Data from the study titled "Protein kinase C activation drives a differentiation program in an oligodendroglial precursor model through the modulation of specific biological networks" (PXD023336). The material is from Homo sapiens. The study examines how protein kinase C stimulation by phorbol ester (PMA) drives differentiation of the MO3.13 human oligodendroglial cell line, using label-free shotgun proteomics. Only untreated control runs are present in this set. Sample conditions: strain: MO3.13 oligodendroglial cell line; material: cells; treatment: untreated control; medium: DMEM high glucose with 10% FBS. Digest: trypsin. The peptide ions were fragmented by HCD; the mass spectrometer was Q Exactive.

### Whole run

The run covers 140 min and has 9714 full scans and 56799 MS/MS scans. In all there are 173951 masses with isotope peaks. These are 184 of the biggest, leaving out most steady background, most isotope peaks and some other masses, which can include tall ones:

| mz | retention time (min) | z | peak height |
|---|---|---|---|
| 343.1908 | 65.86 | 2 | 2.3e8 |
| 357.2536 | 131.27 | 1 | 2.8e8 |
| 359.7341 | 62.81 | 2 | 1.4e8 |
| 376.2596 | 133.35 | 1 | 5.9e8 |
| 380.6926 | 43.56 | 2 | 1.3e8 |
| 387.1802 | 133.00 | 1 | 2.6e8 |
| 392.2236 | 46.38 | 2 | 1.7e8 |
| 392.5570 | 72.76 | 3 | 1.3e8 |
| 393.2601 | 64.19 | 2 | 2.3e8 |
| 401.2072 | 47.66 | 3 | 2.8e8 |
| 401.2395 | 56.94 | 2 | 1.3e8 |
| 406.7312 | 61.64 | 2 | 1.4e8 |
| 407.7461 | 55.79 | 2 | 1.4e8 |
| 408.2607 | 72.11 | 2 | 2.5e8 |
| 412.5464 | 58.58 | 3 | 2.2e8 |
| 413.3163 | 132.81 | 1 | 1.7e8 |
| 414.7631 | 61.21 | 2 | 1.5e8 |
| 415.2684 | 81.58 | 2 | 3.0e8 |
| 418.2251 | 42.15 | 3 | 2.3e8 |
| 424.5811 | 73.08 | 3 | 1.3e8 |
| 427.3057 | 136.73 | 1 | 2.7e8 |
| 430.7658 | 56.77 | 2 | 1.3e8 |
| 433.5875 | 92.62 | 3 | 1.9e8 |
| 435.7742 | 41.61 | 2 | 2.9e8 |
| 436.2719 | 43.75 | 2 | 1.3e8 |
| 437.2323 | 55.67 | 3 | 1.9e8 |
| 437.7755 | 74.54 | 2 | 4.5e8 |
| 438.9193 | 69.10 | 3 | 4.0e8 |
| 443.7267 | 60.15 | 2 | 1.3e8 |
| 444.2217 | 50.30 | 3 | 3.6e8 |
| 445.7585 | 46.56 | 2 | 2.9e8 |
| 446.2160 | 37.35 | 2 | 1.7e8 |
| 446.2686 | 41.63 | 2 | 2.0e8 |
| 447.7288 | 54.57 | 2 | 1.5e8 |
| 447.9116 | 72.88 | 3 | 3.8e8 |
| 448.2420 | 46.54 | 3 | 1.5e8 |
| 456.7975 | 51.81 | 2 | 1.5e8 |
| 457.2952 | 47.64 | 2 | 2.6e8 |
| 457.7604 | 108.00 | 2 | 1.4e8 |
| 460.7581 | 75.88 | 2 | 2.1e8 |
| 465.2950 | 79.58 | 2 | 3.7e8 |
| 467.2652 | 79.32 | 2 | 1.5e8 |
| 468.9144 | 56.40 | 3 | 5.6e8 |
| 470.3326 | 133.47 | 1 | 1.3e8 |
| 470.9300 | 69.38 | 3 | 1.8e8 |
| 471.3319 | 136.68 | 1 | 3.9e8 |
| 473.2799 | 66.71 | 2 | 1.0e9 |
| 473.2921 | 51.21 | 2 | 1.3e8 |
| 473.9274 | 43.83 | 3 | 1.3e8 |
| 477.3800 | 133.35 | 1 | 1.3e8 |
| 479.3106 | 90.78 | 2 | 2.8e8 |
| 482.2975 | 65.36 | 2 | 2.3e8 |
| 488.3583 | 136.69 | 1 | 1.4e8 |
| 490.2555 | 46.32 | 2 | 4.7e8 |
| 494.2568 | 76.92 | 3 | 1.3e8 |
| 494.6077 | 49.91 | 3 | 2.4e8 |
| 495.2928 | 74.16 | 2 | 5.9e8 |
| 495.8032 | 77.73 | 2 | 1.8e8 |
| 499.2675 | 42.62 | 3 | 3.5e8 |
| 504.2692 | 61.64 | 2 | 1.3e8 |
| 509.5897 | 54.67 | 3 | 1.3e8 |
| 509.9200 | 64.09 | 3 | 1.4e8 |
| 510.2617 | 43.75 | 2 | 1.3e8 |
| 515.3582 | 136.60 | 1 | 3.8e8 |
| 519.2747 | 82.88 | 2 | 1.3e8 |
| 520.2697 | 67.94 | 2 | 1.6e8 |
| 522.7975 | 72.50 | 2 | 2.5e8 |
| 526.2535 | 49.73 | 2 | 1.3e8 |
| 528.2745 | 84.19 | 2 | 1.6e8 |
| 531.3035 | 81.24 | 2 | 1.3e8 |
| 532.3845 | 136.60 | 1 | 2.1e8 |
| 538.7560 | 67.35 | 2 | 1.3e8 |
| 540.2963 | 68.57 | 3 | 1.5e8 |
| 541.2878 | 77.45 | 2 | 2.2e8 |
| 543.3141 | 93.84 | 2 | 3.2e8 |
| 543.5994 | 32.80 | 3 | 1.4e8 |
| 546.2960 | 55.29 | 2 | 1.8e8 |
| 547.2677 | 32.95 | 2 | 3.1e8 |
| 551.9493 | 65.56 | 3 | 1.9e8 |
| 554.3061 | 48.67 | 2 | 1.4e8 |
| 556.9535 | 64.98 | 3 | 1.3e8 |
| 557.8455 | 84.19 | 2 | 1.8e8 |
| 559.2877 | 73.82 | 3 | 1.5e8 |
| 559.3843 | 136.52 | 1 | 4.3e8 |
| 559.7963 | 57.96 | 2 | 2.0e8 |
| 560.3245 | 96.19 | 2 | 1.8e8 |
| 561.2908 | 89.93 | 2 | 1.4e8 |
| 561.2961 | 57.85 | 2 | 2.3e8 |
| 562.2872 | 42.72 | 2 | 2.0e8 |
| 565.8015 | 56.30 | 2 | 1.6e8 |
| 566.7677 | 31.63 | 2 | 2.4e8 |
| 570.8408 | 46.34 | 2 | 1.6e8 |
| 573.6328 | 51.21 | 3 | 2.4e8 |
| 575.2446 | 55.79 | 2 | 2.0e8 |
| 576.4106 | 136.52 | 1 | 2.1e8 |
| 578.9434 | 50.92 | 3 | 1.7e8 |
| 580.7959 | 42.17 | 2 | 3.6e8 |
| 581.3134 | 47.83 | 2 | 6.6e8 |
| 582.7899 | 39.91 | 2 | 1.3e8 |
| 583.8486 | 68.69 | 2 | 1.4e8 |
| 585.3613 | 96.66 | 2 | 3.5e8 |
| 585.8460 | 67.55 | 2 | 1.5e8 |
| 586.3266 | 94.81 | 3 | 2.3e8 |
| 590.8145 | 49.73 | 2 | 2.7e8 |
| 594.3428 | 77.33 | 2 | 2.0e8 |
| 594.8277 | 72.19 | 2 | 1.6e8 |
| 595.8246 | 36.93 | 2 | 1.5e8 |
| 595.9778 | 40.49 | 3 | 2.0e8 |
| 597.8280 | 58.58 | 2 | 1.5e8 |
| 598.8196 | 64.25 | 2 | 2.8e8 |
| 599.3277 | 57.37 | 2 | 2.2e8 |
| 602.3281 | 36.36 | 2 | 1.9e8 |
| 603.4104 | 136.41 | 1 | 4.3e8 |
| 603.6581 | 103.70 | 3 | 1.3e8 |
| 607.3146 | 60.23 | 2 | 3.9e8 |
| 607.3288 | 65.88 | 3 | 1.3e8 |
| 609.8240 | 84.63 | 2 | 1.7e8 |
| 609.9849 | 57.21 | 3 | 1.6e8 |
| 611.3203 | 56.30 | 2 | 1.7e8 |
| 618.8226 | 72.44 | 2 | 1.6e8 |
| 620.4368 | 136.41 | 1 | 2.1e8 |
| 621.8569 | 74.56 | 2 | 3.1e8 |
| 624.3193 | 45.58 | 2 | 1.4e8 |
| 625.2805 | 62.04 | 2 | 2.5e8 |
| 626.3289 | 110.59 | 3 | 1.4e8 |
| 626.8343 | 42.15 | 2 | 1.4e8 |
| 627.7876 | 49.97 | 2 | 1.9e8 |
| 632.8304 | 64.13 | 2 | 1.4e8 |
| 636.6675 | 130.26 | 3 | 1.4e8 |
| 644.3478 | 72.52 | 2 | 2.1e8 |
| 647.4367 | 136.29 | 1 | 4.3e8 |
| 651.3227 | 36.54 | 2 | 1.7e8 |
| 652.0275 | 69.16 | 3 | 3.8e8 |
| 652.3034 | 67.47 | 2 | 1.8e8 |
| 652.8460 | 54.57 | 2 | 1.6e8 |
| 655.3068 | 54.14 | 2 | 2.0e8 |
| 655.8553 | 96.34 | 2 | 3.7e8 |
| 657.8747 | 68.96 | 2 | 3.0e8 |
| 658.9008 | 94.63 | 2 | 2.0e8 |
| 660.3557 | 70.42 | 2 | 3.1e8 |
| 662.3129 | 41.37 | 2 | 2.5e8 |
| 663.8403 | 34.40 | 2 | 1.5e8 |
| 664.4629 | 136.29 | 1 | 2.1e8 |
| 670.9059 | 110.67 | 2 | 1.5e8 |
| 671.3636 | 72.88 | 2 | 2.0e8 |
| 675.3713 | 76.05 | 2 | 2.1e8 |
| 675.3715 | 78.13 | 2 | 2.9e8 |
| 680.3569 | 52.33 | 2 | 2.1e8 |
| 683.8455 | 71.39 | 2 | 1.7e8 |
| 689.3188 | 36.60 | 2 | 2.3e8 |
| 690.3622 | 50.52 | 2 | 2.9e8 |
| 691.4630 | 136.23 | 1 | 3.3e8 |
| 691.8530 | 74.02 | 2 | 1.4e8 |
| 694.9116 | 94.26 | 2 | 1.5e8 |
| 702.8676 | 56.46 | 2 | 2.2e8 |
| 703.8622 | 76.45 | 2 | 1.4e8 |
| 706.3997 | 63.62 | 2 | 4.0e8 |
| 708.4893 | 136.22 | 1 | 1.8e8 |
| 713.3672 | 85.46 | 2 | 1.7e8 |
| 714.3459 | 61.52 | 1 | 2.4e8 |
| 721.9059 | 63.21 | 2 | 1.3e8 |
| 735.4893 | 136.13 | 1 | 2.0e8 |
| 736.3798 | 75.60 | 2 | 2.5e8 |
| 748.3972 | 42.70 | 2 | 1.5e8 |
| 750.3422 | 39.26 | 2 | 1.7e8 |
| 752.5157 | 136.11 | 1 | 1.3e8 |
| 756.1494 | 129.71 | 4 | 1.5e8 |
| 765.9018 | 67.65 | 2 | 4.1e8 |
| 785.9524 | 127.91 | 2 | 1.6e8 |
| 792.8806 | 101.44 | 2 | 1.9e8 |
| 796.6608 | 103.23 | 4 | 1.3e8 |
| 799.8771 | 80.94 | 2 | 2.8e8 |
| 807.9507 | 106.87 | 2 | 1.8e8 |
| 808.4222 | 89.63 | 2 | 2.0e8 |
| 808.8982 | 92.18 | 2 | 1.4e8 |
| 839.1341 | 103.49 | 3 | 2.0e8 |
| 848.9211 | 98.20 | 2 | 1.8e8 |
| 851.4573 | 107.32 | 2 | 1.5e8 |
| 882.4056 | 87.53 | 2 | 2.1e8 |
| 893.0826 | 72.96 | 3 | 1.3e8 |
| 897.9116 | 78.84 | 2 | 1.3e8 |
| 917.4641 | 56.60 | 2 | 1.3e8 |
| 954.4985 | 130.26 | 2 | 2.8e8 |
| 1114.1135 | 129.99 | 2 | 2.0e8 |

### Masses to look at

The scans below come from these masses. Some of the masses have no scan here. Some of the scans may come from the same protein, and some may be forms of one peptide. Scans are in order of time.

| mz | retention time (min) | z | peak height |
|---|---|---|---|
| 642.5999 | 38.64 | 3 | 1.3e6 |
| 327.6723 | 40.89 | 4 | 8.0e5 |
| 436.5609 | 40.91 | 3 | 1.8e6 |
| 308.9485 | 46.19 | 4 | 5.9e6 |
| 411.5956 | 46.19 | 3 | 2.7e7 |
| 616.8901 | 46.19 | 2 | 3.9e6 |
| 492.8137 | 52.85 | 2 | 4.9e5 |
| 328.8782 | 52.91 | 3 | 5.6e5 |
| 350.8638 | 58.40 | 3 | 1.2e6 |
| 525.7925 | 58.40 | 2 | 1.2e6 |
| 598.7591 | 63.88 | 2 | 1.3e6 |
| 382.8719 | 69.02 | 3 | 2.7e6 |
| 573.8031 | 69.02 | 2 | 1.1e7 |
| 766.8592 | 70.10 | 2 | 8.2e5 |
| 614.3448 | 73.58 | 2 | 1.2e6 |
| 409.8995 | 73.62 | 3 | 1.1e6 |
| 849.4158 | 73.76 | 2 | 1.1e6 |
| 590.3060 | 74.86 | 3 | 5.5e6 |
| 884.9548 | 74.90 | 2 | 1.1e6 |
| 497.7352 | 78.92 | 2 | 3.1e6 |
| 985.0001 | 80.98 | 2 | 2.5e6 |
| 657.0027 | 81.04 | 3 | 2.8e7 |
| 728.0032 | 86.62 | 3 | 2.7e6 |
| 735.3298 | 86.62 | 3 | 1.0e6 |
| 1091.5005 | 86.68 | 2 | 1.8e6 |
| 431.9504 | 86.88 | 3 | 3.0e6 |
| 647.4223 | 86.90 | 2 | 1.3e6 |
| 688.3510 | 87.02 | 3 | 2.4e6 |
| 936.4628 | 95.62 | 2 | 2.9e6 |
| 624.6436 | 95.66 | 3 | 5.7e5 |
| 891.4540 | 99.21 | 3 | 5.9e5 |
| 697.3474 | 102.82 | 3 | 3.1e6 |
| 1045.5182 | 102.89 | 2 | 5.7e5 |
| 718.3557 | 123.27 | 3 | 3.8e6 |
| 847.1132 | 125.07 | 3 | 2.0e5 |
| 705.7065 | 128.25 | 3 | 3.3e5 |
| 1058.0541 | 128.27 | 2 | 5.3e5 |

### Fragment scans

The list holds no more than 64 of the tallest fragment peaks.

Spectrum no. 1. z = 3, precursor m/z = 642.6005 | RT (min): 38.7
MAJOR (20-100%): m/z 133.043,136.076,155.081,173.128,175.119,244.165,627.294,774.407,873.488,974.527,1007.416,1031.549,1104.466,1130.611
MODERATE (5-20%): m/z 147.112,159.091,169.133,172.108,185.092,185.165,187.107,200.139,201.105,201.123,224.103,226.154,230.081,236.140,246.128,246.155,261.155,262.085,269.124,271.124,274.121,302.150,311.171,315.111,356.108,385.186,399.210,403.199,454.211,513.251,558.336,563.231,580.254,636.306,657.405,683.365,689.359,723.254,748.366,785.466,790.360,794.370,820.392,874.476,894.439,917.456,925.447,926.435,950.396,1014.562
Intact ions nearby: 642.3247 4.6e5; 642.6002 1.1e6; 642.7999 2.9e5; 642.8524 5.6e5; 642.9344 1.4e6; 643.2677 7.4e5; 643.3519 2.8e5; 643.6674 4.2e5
Peaks accounted for: 175.119 is y_1, 399.210 is y_3, 513.251 is y_4, 627.294 is y_5, 790.360 is y_6, 950.396 is y_7, 1007.416 is y_8, 1104.466 is y_9, 155.081 is b_2, 302.150 is b_3, 403.199 is b_4, 563.231 is b_5, 723.254 is b_6, 385.186 is b_4-H2O, 315.111 is PGC[Carbamidomethyl] internal, 133.043 is C(cam) immonium, 136.076 is Y immonium
Best hit: PGFTC[Carbamidomethyl]C[Carbamidomethyl]VPGC[Carbamidomethyl]YNNSHR, 0.99
From: THAP domain-containing protein 11 (THAP11, Q96EK4)

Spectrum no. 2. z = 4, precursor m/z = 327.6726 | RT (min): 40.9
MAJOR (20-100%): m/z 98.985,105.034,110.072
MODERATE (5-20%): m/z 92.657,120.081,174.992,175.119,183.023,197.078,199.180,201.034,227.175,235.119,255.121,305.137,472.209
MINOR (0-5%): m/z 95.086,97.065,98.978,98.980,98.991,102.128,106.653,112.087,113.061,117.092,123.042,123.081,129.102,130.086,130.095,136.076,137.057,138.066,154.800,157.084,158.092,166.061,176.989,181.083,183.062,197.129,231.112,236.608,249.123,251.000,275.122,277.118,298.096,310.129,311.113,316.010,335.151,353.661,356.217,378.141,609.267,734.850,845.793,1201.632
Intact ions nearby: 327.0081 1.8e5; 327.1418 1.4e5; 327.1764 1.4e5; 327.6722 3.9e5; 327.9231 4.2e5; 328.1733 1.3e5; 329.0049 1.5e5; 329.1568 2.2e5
Peaks accounted for: 175.119 is y_1, 335.151 is y_2, 472.209 is y_3, 236.608 is y_3^2, 609.267 is y_4, 305.137 is y_4^2, 353.661 is y_5^2, 227.175 is b_2, 356.217 is b_3, 158.092 is y_1-NH3, 199.180 is a_2, 110.072 is H immonium, 112.087 is R-NH3 immonium, 120.081 is F immonium
Best hit: LLEFVPHHC[Carbamidomethyl]R, 0.99
From: Conserved oligomeric Golgi complex subunit 2 (COG2, Q14746)

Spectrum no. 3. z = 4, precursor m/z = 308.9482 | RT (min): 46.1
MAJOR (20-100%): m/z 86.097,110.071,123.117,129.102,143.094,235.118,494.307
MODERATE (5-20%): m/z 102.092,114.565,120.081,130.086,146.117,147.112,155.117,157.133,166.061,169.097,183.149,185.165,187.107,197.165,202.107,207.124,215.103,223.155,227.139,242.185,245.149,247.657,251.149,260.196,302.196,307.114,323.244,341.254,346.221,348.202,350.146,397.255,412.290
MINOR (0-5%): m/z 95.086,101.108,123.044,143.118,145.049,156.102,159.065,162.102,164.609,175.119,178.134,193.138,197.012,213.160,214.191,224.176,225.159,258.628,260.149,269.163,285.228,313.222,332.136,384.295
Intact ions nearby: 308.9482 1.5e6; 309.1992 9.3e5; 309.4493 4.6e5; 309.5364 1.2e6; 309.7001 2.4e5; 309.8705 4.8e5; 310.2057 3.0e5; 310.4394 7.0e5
Peaks accounted for: 147.112 is y_1, 260.196 is y_2, 397.255 is y_3, 494.307 is y_4, 247.657 is y_4^2, 242.185 is b_2, 341.254 is b_3, 412.290 is b_4, 129.102 is y_1-H2O, 130.086 is y_1-NH3, 224.176 is b_2-H2O, 225.159 is b_2-NH3, 323.244 is b_3-H2O, 101.108 is a_1, 214.191 is a_2, 384.295 is a_4, 348.202 is PHI internal, 350.146 is DPH internal, 86.097 is L/I immonium, 110.071 is H immonium
Best hit: KLVAIVDPHIK, 0.99
From: Neutral alpha-glucosidase AB (GANAB, Q14697)

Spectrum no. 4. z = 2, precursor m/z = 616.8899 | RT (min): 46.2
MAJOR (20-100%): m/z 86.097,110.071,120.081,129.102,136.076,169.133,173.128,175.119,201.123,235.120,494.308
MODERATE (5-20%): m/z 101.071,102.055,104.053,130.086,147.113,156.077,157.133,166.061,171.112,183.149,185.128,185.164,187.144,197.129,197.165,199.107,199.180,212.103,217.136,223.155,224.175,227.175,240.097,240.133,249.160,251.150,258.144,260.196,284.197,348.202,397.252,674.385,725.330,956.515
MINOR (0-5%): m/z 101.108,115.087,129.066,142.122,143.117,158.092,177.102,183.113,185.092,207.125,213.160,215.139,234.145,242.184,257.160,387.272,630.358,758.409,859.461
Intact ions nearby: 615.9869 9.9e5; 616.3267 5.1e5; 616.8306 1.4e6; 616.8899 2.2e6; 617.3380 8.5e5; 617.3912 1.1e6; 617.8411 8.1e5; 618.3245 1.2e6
Same neutral mass as scan 3, in a different charge state and at about the same time. Shared peaks include scan 3's b_2, y_1, y_2, y_3 and y_4.
Peaks accounted for: 147.113 is y_1, 260.196 is y_2, 397.252 is y_3, 494.308 is y_4, 242.184 is b_2, 129.102 is y_1-H2O, 130.086 is y_1-NH3, 224.175 is b_2-H2O, 101.108 is a_1, 284.197 is LVA internal, 348.202 is PHI internal, 86.097 is L/I immonium, 110.071 is H immonium
Best hit: KLVAIVDPHIK, 0.99
From: Neutral alpha-glucosidase AB (GANAB, Q14697)

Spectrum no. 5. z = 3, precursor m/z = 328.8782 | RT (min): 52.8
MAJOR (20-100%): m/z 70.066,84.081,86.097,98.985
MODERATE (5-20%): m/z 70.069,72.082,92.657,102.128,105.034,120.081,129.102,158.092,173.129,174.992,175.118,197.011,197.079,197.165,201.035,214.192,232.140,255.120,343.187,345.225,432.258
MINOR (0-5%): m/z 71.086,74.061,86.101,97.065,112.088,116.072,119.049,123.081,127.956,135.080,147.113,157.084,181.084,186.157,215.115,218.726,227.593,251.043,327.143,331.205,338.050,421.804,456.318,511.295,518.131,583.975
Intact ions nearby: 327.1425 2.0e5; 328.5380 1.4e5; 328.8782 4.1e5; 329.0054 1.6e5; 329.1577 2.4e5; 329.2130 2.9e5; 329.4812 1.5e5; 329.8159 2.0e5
Peaks accounted for: 175.118 is y_1, 232.140 is y_2, 345.225 is y_3, 432.258 is y_4, 456.318 is b_4, 158.092 is y_1-NH3, 215.115 is y_2-NH3, 511.295 is y_5-H2O, 214.192 is a_2, 70.066 is P immonium, 74.061 is T immonium, 84.081 is K-NH3 immonium, 86.097 is L/I immonium, 112.088 is R-NH3 immonium
Best hit: KITLPSIGR, 0.99
From: SEC23-interacting protein (SEC23IP, Q9Y6Y8)

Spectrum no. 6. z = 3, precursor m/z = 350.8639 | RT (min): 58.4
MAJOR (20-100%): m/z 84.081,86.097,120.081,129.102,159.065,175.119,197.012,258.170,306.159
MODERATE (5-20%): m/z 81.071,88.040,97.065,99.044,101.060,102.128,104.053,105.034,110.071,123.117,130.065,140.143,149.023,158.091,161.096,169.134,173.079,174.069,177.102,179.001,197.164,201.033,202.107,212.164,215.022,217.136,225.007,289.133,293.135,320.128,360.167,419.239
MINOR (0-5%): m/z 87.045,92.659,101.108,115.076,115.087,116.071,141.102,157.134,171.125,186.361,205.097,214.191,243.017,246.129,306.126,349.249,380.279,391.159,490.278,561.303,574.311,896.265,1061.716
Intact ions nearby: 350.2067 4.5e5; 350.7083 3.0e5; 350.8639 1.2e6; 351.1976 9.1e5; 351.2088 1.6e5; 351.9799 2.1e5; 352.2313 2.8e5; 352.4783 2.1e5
Peaks accounted for: 175.119 is y_1, 306.159 is y_2, 419.239 is y_3, 490.278 is y_4, 561.303 is b_5, 158.091 is y_1-NH3, 289.133 is y_2-NH3, 141.102 is b_3-H2O^2, 101.108 is a_1, 214.191 is a_2, 391.159 is GFDA internal, 84.081 is K-NH3 immonium, 86.097 is L/I immonium, 88.040 is D immonium, 104.053 is M immonium, 120.081 is F immonium
Best hit: KIGFDAIMR, 0.99
From: Protein transport protein Sec24D (SEC24D, O94855)

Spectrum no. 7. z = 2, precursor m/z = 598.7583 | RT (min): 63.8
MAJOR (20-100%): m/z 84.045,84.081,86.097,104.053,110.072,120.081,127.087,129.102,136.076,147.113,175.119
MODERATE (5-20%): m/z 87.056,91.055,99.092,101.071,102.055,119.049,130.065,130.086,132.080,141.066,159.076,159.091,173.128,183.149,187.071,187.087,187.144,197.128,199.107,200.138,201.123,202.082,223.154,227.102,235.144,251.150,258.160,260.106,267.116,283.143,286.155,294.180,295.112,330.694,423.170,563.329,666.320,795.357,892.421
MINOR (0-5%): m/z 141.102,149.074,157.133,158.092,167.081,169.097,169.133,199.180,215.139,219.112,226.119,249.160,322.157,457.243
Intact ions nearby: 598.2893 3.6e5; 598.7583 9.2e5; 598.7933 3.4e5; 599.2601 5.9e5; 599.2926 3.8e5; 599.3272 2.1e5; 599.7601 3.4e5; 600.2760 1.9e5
Peaks accounted for: 147.113 is y_1, 294.180 is y_2, 457.243 is y_3, 187.071 is b_2, 129.102 is y_1-H2O, 130.086 is y_1-NH3, 159.076 is a_2, 423.170 is MQY internal, 84.045 is E-H2O immonium, 84.081 is K-NH3 immonium, 101.071 is Q immonium, 102.055 is E immonium, 104.053 is M immonium, 120.081 is F immonium, 136.076 is Y immonium
Best hit: GEMQYMYFK, 0.98
From: Ubiquitin carboxyl-terminal hydrolase 47 (USP47, Q96K76)

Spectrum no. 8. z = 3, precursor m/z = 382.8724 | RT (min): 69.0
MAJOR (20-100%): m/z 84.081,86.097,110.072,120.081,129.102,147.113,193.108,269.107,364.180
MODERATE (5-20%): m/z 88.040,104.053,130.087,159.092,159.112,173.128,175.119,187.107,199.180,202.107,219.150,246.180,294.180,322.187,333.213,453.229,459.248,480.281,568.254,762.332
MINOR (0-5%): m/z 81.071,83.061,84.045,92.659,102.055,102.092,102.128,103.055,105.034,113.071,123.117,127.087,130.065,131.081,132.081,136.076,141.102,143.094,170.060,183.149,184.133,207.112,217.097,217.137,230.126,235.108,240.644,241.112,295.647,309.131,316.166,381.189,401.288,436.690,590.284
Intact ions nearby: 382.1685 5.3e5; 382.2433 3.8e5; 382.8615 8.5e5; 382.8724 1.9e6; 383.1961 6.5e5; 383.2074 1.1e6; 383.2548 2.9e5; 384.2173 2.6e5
Peaks accounted for: 147.113 is y_1, 246.180 is y_2, 333.213 is y_3, 480.281 is y_4, 240.644 is y_4^2, 269.107 is b_2, 453.229 is b_4, 568.254 is b_5, 129.102 is y_1-H2O, 130.087 is y_1-NH3, 364.180 is b_3-H2O, 241.112 is a_2, 159.112 is SV-CO internal, 187.107 is SV internal, 207.112 is FS-CO internal, 217.097 is FS-H2O internal, 235.108 is FS internal, 84.081 is K-NH3 immonium, 86.097 is L/I immonium, 88.040 is D immonium, 104.053 is M immonium, 110.072 is H immonium, 120.081 is F immonium
Best hit: HMLADVFSVK, 0.99
From: Translin-associated protein X (TSNAX, Q99598)

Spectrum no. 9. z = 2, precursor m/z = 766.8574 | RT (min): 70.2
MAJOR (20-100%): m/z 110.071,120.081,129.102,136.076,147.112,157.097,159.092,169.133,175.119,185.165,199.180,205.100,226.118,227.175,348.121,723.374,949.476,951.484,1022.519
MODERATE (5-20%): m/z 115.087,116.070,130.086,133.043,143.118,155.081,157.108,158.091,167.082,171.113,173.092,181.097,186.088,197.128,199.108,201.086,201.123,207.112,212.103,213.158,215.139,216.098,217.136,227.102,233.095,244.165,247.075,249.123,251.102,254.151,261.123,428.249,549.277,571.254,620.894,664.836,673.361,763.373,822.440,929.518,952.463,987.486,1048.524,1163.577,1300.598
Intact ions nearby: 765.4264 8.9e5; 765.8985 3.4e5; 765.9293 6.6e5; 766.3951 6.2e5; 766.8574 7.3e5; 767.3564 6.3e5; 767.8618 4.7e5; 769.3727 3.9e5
Peaks accounted for: 175.119 is y_1, 723.374 is y_6, 822.440 is y_7, 951.484 is y_8, 1022.519 is y_9, 1300.598 is y_11, 233.095 is b_2, 348.121 is b_3, 157.108 is y_1-H2O, 158.091 is y_1-NH3, 205.100 is a_2, 120.081 is F immonium, 136.076 is Y immonium
Best hit: TMDYAEVSNTFVR, 0.99
From: DNA-directed RNA polymerase III subunit RPC3 (POLR3C, Q9BUI4)

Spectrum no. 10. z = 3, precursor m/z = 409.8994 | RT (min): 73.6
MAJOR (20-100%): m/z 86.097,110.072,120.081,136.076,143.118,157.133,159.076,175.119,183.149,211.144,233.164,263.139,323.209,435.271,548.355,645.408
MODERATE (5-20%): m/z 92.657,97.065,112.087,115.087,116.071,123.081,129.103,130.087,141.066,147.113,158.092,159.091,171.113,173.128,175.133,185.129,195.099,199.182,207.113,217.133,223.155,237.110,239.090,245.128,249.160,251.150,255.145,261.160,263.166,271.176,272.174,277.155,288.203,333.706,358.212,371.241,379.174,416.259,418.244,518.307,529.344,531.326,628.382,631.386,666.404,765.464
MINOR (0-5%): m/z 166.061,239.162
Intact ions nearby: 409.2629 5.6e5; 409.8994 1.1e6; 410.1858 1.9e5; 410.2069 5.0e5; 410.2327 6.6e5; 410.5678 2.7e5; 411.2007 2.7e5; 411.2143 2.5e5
Peaks accounted for: 175.119 is y_1, 416.259 is y_3, 529.344 is y_4, 666.404 is y_5, 333.706 is y_5^2, 765.464 is y_6, 158.092 is y_1-NH3, 159.076 is a_2, 86.097 is L/I immonium, 110.072 is H immonium, 112.087 is R-NH3 immonium, 136.076 is Y immonium
Best hit: DAYLVHLIQR, 0.95
From: Probable ATP-dependent RNA helicase DDX49 (DDX49, Q9Y6V7)

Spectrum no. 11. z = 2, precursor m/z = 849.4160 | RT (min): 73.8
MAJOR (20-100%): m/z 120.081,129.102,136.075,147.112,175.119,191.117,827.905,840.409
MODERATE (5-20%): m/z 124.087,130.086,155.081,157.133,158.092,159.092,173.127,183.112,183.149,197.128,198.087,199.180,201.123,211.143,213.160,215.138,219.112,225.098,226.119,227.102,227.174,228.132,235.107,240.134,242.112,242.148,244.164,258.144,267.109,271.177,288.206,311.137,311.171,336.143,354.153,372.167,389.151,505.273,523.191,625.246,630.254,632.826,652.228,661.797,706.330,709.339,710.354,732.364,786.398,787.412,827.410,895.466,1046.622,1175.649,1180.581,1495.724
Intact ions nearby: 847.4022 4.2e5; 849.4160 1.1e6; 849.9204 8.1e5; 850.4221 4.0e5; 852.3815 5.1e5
Peaks accounted for: 175.119 is y_1, 288.206 is y_2, 1046.622 is y_10, 1175.649 is y_11, 732.364 is y_13^2, 235.107 is b_2, 372.167 is b_3, 523.191 is b_4, 652.228 is b_5, 158.092 is y_1-NH3, 271.177 is y_2-NH3, 354.153 is b_3-H2O, 840.409 is precursor-H2O^2, 120.081 is F immonium
Best hit: FSHEEIAMATVTALR + a sodium ion in place of a proton (+21.982 Da) (site open), 0.40
From: Fructose-bisphosphate aldolase A (ALDOA, P04075), if the peptide is right

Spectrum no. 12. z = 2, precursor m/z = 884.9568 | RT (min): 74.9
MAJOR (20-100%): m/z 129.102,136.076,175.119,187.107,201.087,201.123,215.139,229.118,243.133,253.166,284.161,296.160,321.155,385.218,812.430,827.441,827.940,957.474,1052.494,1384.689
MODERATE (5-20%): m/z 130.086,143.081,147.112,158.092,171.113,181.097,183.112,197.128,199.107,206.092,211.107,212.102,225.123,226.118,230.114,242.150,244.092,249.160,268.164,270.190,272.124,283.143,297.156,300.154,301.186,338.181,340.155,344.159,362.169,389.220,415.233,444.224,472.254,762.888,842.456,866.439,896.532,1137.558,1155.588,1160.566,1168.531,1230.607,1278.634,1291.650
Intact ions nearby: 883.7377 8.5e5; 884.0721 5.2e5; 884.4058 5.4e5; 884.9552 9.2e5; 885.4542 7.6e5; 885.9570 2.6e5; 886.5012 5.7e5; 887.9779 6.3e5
Peaks accounted for: 175.119 is y_1, 338.181 is y_2, 812.430 is y_6, 1230.607 is y_10, 1384.689 is y_12, 827.441 is y_14^2, 229.118 is b_2, 385.218 is b_3, 957.474 is b_9, 1155.588 is b_11, 158.092 is y_1-NH3, 321.155 is y_2-NH3, 211.107 is b_2-H2O, 1137.558 is b_11-H2O, 201.123 is a_2, 226.118 is PGA internal, 297.156 is PGAA internal, 344.159 is PTY-H2O internal, 362.169 is PTY internal, 444.224 is PGAAF internal, 136.076 is Y immonium, 827.940 is y_14^2 M+1
Best hit: DIRPGAAFEPTYIYR, 0.99
From: Ubiquitin carboxyl-terminal hydrolase 10 (USP10, Q14694)

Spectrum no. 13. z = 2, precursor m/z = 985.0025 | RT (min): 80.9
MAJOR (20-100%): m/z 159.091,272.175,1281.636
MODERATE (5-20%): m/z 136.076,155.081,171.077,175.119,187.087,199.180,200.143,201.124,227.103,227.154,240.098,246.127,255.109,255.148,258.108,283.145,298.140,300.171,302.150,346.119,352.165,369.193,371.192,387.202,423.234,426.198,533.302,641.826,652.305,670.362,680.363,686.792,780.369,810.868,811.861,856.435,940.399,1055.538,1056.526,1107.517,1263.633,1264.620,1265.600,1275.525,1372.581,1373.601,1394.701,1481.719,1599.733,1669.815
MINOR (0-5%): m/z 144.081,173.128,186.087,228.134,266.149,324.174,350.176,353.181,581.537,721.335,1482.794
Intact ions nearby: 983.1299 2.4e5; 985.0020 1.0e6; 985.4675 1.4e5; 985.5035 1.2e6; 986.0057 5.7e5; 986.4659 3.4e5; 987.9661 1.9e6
Peaks accounted for: 175.119 is y_1, 533.302 is y_5, 670.362 is y_6, 856.435 is y_7, 1055.538 is y_9, 1281.636 is y_11, 1394.701 is y_12, 1669.815 is y_15, 300.171 is b_2, 387.202 is b_3, 1263.633 is y_11-H2O, 1264.620 is y_11-NH3, 369.193 is b_3-H2O, 272.175 is a_2, 173.128 is LS-CO internal, 201.124 is LS internal, 227.103 is PE internal, 298.140 is PEA internal, 426.198 is PEAQ internal, 159.091 is W immonium
Best hit: WLSTSIPEAQWHSSLAR, 0.99
From: Fatty acid synthase (FASN, P49327)

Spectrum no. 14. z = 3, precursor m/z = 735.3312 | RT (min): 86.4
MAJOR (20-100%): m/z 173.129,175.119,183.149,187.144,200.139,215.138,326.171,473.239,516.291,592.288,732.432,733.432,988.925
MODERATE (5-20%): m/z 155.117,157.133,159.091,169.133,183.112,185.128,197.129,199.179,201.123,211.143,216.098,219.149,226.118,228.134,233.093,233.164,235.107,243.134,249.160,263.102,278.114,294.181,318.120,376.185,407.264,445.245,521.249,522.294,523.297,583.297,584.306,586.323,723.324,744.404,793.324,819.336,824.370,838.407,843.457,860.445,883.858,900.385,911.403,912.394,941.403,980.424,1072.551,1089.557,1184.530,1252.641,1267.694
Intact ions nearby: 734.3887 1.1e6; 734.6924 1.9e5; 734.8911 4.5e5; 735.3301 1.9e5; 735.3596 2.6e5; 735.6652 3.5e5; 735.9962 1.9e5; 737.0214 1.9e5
Peaks accounted for: 175.119 is y_1, 521.249 is y_4, 592.288 is y_5, 723.324 is y_6, 824.370 is y_7, 911.403 is y_8, 1184.530 is y_10, 819.336 is y_14^2, 883.858 is y_15^2, 988.925 is y_17^2, 228.134 is b_2, 318.120 is y_2-NH3, 980.424 is y_17-NH3^2, 200.139 is a_2
Best hit: NLPIENTTDC[Carbamidomethyl]LSTMASVC[Carbamidomethyl]R with a sodium ion in place of a proton (+21.982 Da); the site is not settled, 0.90
From: CYFIP-related Rac1 interactor B (CYRIB, Q9NUQ9)

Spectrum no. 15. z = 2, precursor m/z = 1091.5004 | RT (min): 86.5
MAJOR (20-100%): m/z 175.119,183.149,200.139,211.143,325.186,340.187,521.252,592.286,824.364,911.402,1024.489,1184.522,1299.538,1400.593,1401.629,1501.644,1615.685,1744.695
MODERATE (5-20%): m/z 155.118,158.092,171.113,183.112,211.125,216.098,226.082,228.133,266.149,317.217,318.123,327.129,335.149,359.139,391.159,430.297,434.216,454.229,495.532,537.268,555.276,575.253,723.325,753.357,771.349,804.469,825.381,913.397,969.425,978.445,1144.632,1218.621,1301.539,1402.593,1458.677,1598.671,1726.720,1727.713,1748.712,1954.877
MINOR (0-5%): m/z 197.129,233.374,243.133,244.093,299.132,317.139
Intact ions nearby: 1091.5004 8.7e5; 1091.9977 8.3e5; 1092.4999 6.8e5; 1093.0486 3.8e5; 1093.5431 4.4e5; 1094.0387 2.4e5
Relative to scan 14, this peptide measures about 21.99 Da lighter. Recurring here: that scan's b_2, y_1, y_4, y_5, y_6, y_7, y_8 and y_10.
Peaks accounted for: 175.119 is y_1, 335.149 is y_2, 434.216 is y_3, 521.252 is y_4, 592.286 is y_5, 723.325 is y_6, 824.364 is y_7, 911.402 is y_8, 1024.489 is y_9, 1184.522 is y_10, 1299.538 is y_11, 1400.593 is y_12, 1501.644 is y_13, 1615.685 is y_14, 1954.877 is y_17, 228.133 is b_2, 325.186 is b_3, 158.092 is y_1-NH3, 317.139 is y_2-H2O, 318.123 is y_2-NH3, 575.253 is y_5-NH3, 1598.671 is y_14-NH3, 1726.720 is y_15-H2O, 1727.713 is y_15-NH3, 969.425 is y_17-NH3^2, 200.139 is a_2, 183.149 is LP-CO internal, 211.143 is LP internal, 216.098 is NT internal, 226.082 is EN-H2O internal, 243.133 is IE internal, 244.093 is EN internal, 340.187 is PIE internal, 454.229 is PIEN internal, 555.276 is PIENT internal
Best hit: NLPIENTTDC[Carbamidomethyl]LSTMASVC[Carbamidomethyl]R, 0.99
From: CYFIP-related Rac1 interactor B (CYRIB, Q9NUQ9)

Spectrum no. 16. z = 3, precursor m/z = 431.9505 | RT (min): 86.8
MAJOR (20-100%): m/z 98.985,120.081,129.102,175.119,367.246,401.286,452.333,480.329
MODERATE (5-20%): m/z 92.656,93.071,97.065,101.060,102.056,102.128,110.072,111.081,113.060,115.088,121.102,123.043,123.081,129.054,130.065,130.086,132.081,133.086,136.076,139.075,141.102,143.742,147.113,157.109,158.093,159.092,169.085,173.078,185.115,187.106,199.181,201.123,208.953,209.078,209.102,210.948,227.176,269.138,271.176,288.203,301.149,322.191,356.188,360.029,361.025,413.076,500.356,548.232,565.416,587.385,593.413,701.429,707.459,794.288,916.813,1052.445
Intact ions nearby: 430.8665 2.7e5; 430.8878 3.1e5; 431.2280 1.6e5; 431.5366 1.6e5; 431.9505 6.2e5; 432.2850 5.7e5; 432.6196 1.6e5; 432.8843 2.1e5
Peaks accounted for: 175.119 is y_1, 288.203 is y_2, 401.286 is y_3, 500.356 is y_4, 587.385 is y_5, 701.429 is y_6, 367.246 is b_3, 480.329 is b_4, 593.413 is b_5, 707.459 is b_6, 157.109 is y_1-H2O, 158.093 is y_1-NH3, 271.176 is y_2-NH3, 452.333 is a_4, 565.416 is a_5, 301.149 is NSV internal
Best hit: RPLLLNSVLLR, 0.99
From: Pre-mRNA-splicing factor SYF1 (XAB2, Q9HCS7)

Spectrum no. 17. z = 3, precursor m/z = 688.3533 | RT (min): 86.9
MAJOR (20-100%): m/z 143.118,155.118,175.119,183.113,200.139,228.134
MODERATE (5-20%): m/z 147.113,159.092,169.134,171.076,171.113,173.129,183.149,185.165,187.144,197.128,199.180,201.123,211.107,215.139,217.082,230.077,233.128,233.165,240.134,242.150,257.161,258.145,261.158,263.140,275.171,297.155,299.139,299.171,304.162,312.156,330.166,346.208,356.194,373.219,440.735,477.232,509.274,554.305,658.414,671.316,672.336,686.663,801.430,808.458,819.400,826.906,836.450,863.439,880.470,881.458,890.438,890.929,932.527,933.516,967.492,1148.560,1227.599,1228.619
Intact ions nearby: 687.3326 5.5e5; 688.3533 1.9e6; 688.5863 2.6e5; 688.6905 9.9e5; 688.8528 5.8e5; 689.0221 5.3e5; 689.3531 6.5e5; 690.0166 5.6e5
Peaks accounted for: none made
Best hit: no reliable match

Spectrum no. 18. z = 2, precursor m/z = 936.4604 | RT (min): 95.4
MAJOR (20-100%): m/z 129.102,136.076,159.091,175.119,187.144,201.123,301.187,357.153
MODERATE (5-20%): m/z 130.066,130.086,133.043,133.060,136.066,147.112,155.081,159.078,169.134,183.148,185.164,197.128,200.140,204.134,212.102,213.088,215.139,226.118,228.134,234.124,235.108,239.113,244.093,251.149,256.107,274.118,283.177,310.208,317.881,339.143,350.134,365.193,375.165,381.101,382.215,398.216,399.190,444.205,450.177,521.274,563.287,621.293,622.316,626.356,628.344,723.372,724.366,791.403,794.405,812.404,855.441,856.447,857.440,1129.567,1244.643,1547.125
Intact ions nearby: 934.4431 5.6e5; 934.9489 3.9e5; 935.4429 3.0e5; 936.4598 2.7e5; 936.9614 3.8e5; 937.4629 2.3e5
Peaks accounted for: 147.112 is y_1, 204.134 is y_2, 301.187 is y_3, 521.274 is y_5, 622.316 is y_6, 723.372 is y_7, 794.405 is y_8, 274.118 is b_2, 375.165 is b_3, 129.102 is y_1-H2O, 130.086 is y_1-NH3, 283.177 is y_3-H2O, 791.403 is y_15-NH3^2, 256.107 is b_2-H2O, 357.153 is b_3-H2O, 155.081 is PG internal, 187.144 is TI-CO internal, 197.128 is TI-H2O internal, 200.140 is NL-CO internal, 201.123 is IS internal, 215.139 is TI internal, 228.134 is NL internal, 244.093 is EN internal, 444.205 is ISEN internal, 136.076 is Y immonium, 159.091 is W immonium
Best hit: WSTISENLFATTGYPGK, 0.99
From: Nucleoporin Nup37 (NUP37, Q8NFH4)

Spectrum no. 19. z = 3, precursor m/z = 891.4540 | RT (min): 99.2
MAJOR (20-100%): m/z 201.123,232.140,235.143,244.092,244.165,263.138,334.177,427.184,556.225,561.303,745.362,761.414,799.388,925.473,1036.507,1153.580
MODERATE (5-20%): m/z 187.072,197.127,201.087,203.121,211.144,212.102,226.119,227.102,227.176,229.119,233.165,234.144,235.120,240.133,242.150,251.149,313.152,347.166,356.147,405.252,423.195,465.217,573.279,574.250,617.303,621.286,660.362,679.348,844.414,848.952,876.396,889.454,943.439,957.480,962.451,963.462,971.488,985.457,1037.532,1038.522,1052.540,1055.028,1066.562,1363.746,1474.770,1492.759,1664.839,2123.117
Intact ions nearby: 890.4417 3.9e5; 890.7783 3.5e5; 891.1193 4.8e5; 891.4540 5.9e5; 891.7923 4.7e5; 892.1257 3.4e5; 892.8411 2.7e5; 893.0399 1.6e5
Peaks accounted for: 232.140 is y_2, 347.166 is y_3, 561.303 is y_5, 660.362 is y_6, 761.414 is y_7, 1052.540 is y_10, 1153.580 is y_11, 1363.746 is y_13, 1492.759 is y_14, 1664.839 is y_16, 889.454 is y_17^2, 1055.028 is y_20^2, 263.138 is b_2, 334.177 is b_3, 1474.770 is y_14-H2O, 235.143 is a_2, 423.195 is HIGD internal, 617.303 is PPHIGD internal
Best hit: YVAVMPPHIGDQ[Deamidated]PLTGAYTVTLDGR, 0.70; or YVAVMPPHIGDQPLTGAYTVTLDGR picked at isotope +1, 0.20
From: Flavin reductase (NADPH) (BLVRB, P30043)

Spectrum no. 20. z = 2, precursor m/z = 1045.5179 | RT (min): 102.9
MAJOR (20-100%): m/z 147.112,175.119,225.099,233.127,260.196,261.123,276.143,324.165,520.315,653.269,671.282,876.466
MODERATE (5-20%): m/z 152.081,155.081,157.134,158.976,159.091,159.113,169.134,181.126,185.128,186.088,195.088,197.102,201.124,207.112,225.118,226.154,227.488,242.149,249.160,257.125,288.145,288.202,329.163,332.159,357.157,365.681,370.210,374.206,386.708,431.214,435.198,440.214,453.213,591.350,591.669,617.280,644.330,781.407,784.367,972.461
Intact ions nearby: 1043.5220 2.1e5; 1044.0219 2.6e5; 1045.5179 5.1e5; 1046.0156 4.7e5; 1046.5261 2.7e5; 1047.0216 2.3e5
Peaks accounted for: 147.112 is y_1, 260.196 is y_2, 520.315 is y_4, 591.350 is y_5, 876.466 is y_8, 225.099 is b_2, 324.165 is b_3, 453.213 is b_4, 671.282 is b_6, 784.367 is b_7, 972.461 is b_18^2, 435.198 is b_4-H2O, 653.269 is b_6-H2O, 197.102 is a_2, 155.081 is PG internal, 233.127 is PY-CO internal, 261.123 is PY internal, 332.159 is APY internal, 357.157 is PGMA internal, 374.206 is PYI internal, 431.214 is TTLD internal, 617.280 is PGMAPY internal
Best hit: HSVESMITTLDPGMAPYIK, 0.99
From: Protein PRRC1 (PRRC1, Q96M27)

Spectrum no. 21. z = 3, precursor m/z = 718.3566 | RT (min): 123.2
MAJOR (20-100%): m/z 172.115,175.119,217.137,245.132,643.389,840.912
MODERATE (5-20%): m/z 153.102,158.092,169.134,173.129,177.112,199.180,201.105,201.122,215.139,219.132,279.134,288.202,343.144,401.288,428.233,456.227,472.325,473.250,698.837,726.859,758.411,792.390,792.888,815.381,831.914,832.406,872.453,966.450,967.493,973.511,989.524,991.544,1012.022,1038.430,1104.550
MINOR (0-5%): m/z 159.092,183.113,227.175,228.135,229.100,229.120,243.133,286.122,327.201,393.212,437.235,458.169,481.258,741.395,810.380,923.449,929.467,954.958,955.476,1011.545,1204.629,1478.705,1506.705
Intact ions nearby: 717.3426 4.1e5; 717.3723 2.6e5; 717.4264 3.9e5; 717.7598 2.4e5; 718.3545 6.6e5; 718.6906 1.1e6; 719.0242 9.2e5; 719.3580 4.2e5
Peaks accounted for: none made
Best hit: unknown

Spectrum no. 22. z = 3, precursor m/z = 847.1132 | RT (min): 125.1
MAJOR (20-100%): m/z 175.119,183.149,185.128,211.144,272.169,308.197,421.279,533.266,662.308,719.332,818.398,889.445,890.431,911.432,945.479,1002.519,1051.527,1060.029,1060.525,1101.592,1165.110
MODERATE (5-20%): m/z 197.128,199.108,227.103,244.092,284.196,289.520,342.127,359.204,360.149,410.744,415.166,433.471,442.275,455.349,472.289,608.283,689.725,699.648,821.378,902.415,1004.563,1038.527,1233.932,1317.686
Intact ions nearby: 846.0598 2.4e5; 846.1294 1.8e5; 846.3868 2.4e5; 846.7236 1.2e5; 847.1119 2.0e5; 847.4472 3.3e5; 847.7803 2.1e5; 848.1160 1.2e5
Peaks accounted for: 175.119 is y_1, 533.266 is y_5, 662.308 is y_6, 719.332 is y_7, 818.398 is y_8, 889.445 is y_9, 1002.519 is y_10, 1101.592 is y_11, 911.432 is y_19^2, 1060.029 is y_22^2, 211.144 is b_2, 308.197 is b_3, 421.279 is b_4, 360.149 is y_3-NH3, 183.149 is a_2, 185.128 is IA internal, 197.128 is PV internal, 199.108 is TP internal, 244.092 is GEG internal, 284.196 is VIA internal, 1060.525 is y_22^2 M+1
Best hit: LPPLPVTPGMEGAGVVIAVGEGVSDR with a sodium ion in place of a proton (+21.982 Da) (unlocalised), 0.40
From: Synaptic vesicle membrane protein VAT-1 homolog (VAT1, Q99536), if the peptide is right

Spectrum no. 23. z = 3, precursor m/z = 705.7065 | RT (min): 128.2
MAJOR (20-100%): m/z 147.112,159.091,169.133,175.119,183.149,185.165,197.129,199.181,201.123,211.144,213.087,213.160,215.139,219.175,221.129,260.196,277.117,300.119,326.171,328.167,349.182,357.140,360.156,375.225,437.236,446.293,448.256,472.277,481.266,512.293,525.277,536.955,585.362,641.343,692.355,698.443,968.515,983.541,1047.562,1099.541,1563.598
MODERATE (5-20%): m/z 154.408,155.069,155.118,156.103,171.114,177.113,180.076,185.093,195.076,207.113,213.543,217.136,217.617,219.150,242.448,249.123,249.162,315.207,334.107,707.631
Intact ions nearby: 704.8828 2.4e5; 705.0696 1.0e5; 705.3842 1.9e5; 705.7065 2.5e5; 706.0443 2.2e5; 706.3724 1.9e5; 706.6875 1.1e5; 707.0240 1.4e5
Peaks accounted for: 147.112 is y_1, 260.196 is y_2, 375.225 is y_3, 472.277 is y_4, 585.362 is y_5, 698.443 is y_6, 213.160 is b_2, 185.165 is a_2, 300.119 is DPS internal, 326.171 is IPD internal, 357.140 is PSDG internal
Best hit: IVFENPDPSDGFVLIPDLK, 0.90
From: m7GpppX diphosphatase (DCPS, Q96C86)

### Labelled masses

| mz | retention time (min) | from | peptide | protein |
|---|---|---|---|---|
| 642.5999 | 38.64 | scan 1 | PGFTC[Carbamidomethyl]C[Carbamidomethyl]VPGC[Carbamidomethyl]YNNSHR | THAP11 |
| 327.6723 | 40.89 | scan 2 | LLEFVPHHC[Carbamidomethyl]R | COG2 |
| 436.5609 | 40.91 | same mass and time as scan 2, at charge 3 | LLEFVPHHC[Carbamidomethyl]R | COG2 |
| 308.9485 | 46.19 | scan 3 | KLVAIVDPHIK | GANAB |
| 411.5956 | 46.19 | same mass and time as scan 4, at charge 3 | KLVAIVDPHIK | GANAB |
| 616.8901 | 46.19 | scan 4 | KLVAIVDPHIK | GANAB |
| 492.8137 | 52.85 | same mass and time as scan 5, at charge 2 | KITLPSIGR | SEC23IP |
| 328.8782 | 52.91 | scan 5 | KITLPSIGR | SEC23IP |
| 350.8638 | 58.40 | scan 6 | KIGFDAIMR | SEC24D |
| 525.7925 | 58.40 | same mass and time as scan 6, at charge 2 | KIGFDAIMR | SEC24D |
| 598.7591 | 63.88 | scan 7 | GEMQYMYFK | USP47 |
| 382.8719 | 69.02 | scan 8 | HMLADVFSVK | TSNAX |
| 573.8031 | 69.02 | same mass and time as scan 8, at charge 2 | HMLADVFSVK | TSNAX |
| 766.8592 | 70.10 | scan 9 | TMDYAEVSNTFVR | POLR3C |
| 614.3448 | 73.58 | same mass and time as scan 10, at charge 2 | DAYLVHLIQR | DDX49 |
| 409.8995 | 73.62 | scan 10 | DAYLVHLIQR | DDX49 |
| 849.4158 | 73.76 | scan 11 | FSHEEIAMATVTALR and a sodium ion in place of a proton (+21.982 Da), position not fixed by the fragments (only a guess) | ALDOA, if the peptide is right |
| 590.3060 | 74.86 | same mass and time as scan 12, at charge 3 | DIRPGAAFEPTYIYR | USP10 |
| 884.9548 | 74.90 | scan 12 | DIRPGAAFEPTYIYR | USP10 |
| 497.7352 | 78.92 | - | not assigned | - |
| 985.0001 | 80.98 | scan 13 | WLSTSIPEAQWHSSLAR | FASN |
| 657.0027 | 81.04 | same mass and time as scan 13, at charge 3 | WLSTSIPEAQWHSSLAR | FASN |
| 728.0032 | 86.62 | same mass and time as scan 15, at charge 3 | NLPIENTTDC[Carbamidomethyl]LSTMASVC[Carbamidomethyl]R | CYRIB |
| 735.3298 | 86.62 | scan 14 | NLPIENTTDC[Carbamidomethyl]LSTMASVC[Carbamidomethyl]R plus a sodium ion in place of a proton (+21.982 Da), site not determined | CYRIB |
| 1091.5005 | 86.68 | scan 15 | NLPIENTTDC[Carbamidomethyl]LSTMASVC[Carbamidomethyl]R | CYRIB |
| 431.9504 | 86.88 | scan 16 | RPLLLNSVLLR | XAB2 |
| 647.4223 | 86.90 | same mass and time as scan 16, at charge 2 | RPLLLNSVLLR | XAB2 |
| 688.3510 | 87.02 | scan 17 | not assigned | - |
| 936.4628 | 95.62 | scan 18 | WSTISENLFATTGYPGK | NUP37 |
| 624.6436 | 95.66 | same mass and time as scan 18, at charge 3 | WSTISENLFATTGYPGK | NUP37 |
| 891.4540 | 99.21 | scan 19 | YVAVMPPHIGDQ[Deamidated]PLTGAYTVTLDGR (uncertain) | BLVRB |
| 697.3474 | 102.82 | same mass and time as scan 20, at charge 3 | HSVESMITTLDPGMAPYIK | PRRC1 |
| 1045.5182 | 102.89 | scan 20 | HSVESMITTLDPGMAPYIK | PRRC1 |
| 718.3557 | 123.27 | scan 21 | not assigned | - |
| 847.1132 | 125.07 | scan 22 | LPPLPVTPGMEGAGVVIAVGEGVSDR with a sodium ion in place of a proton (+21.982 Da); the site is not settled (only a guess) | VAT1, if the peptide is right |
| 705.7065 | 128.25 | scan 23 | IVFENPDPSDGFVLIPDLK | DCPS |
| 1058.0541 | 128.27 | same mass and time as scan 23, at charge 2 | IVFENPDPSDGFVLIPDLK | DCPS |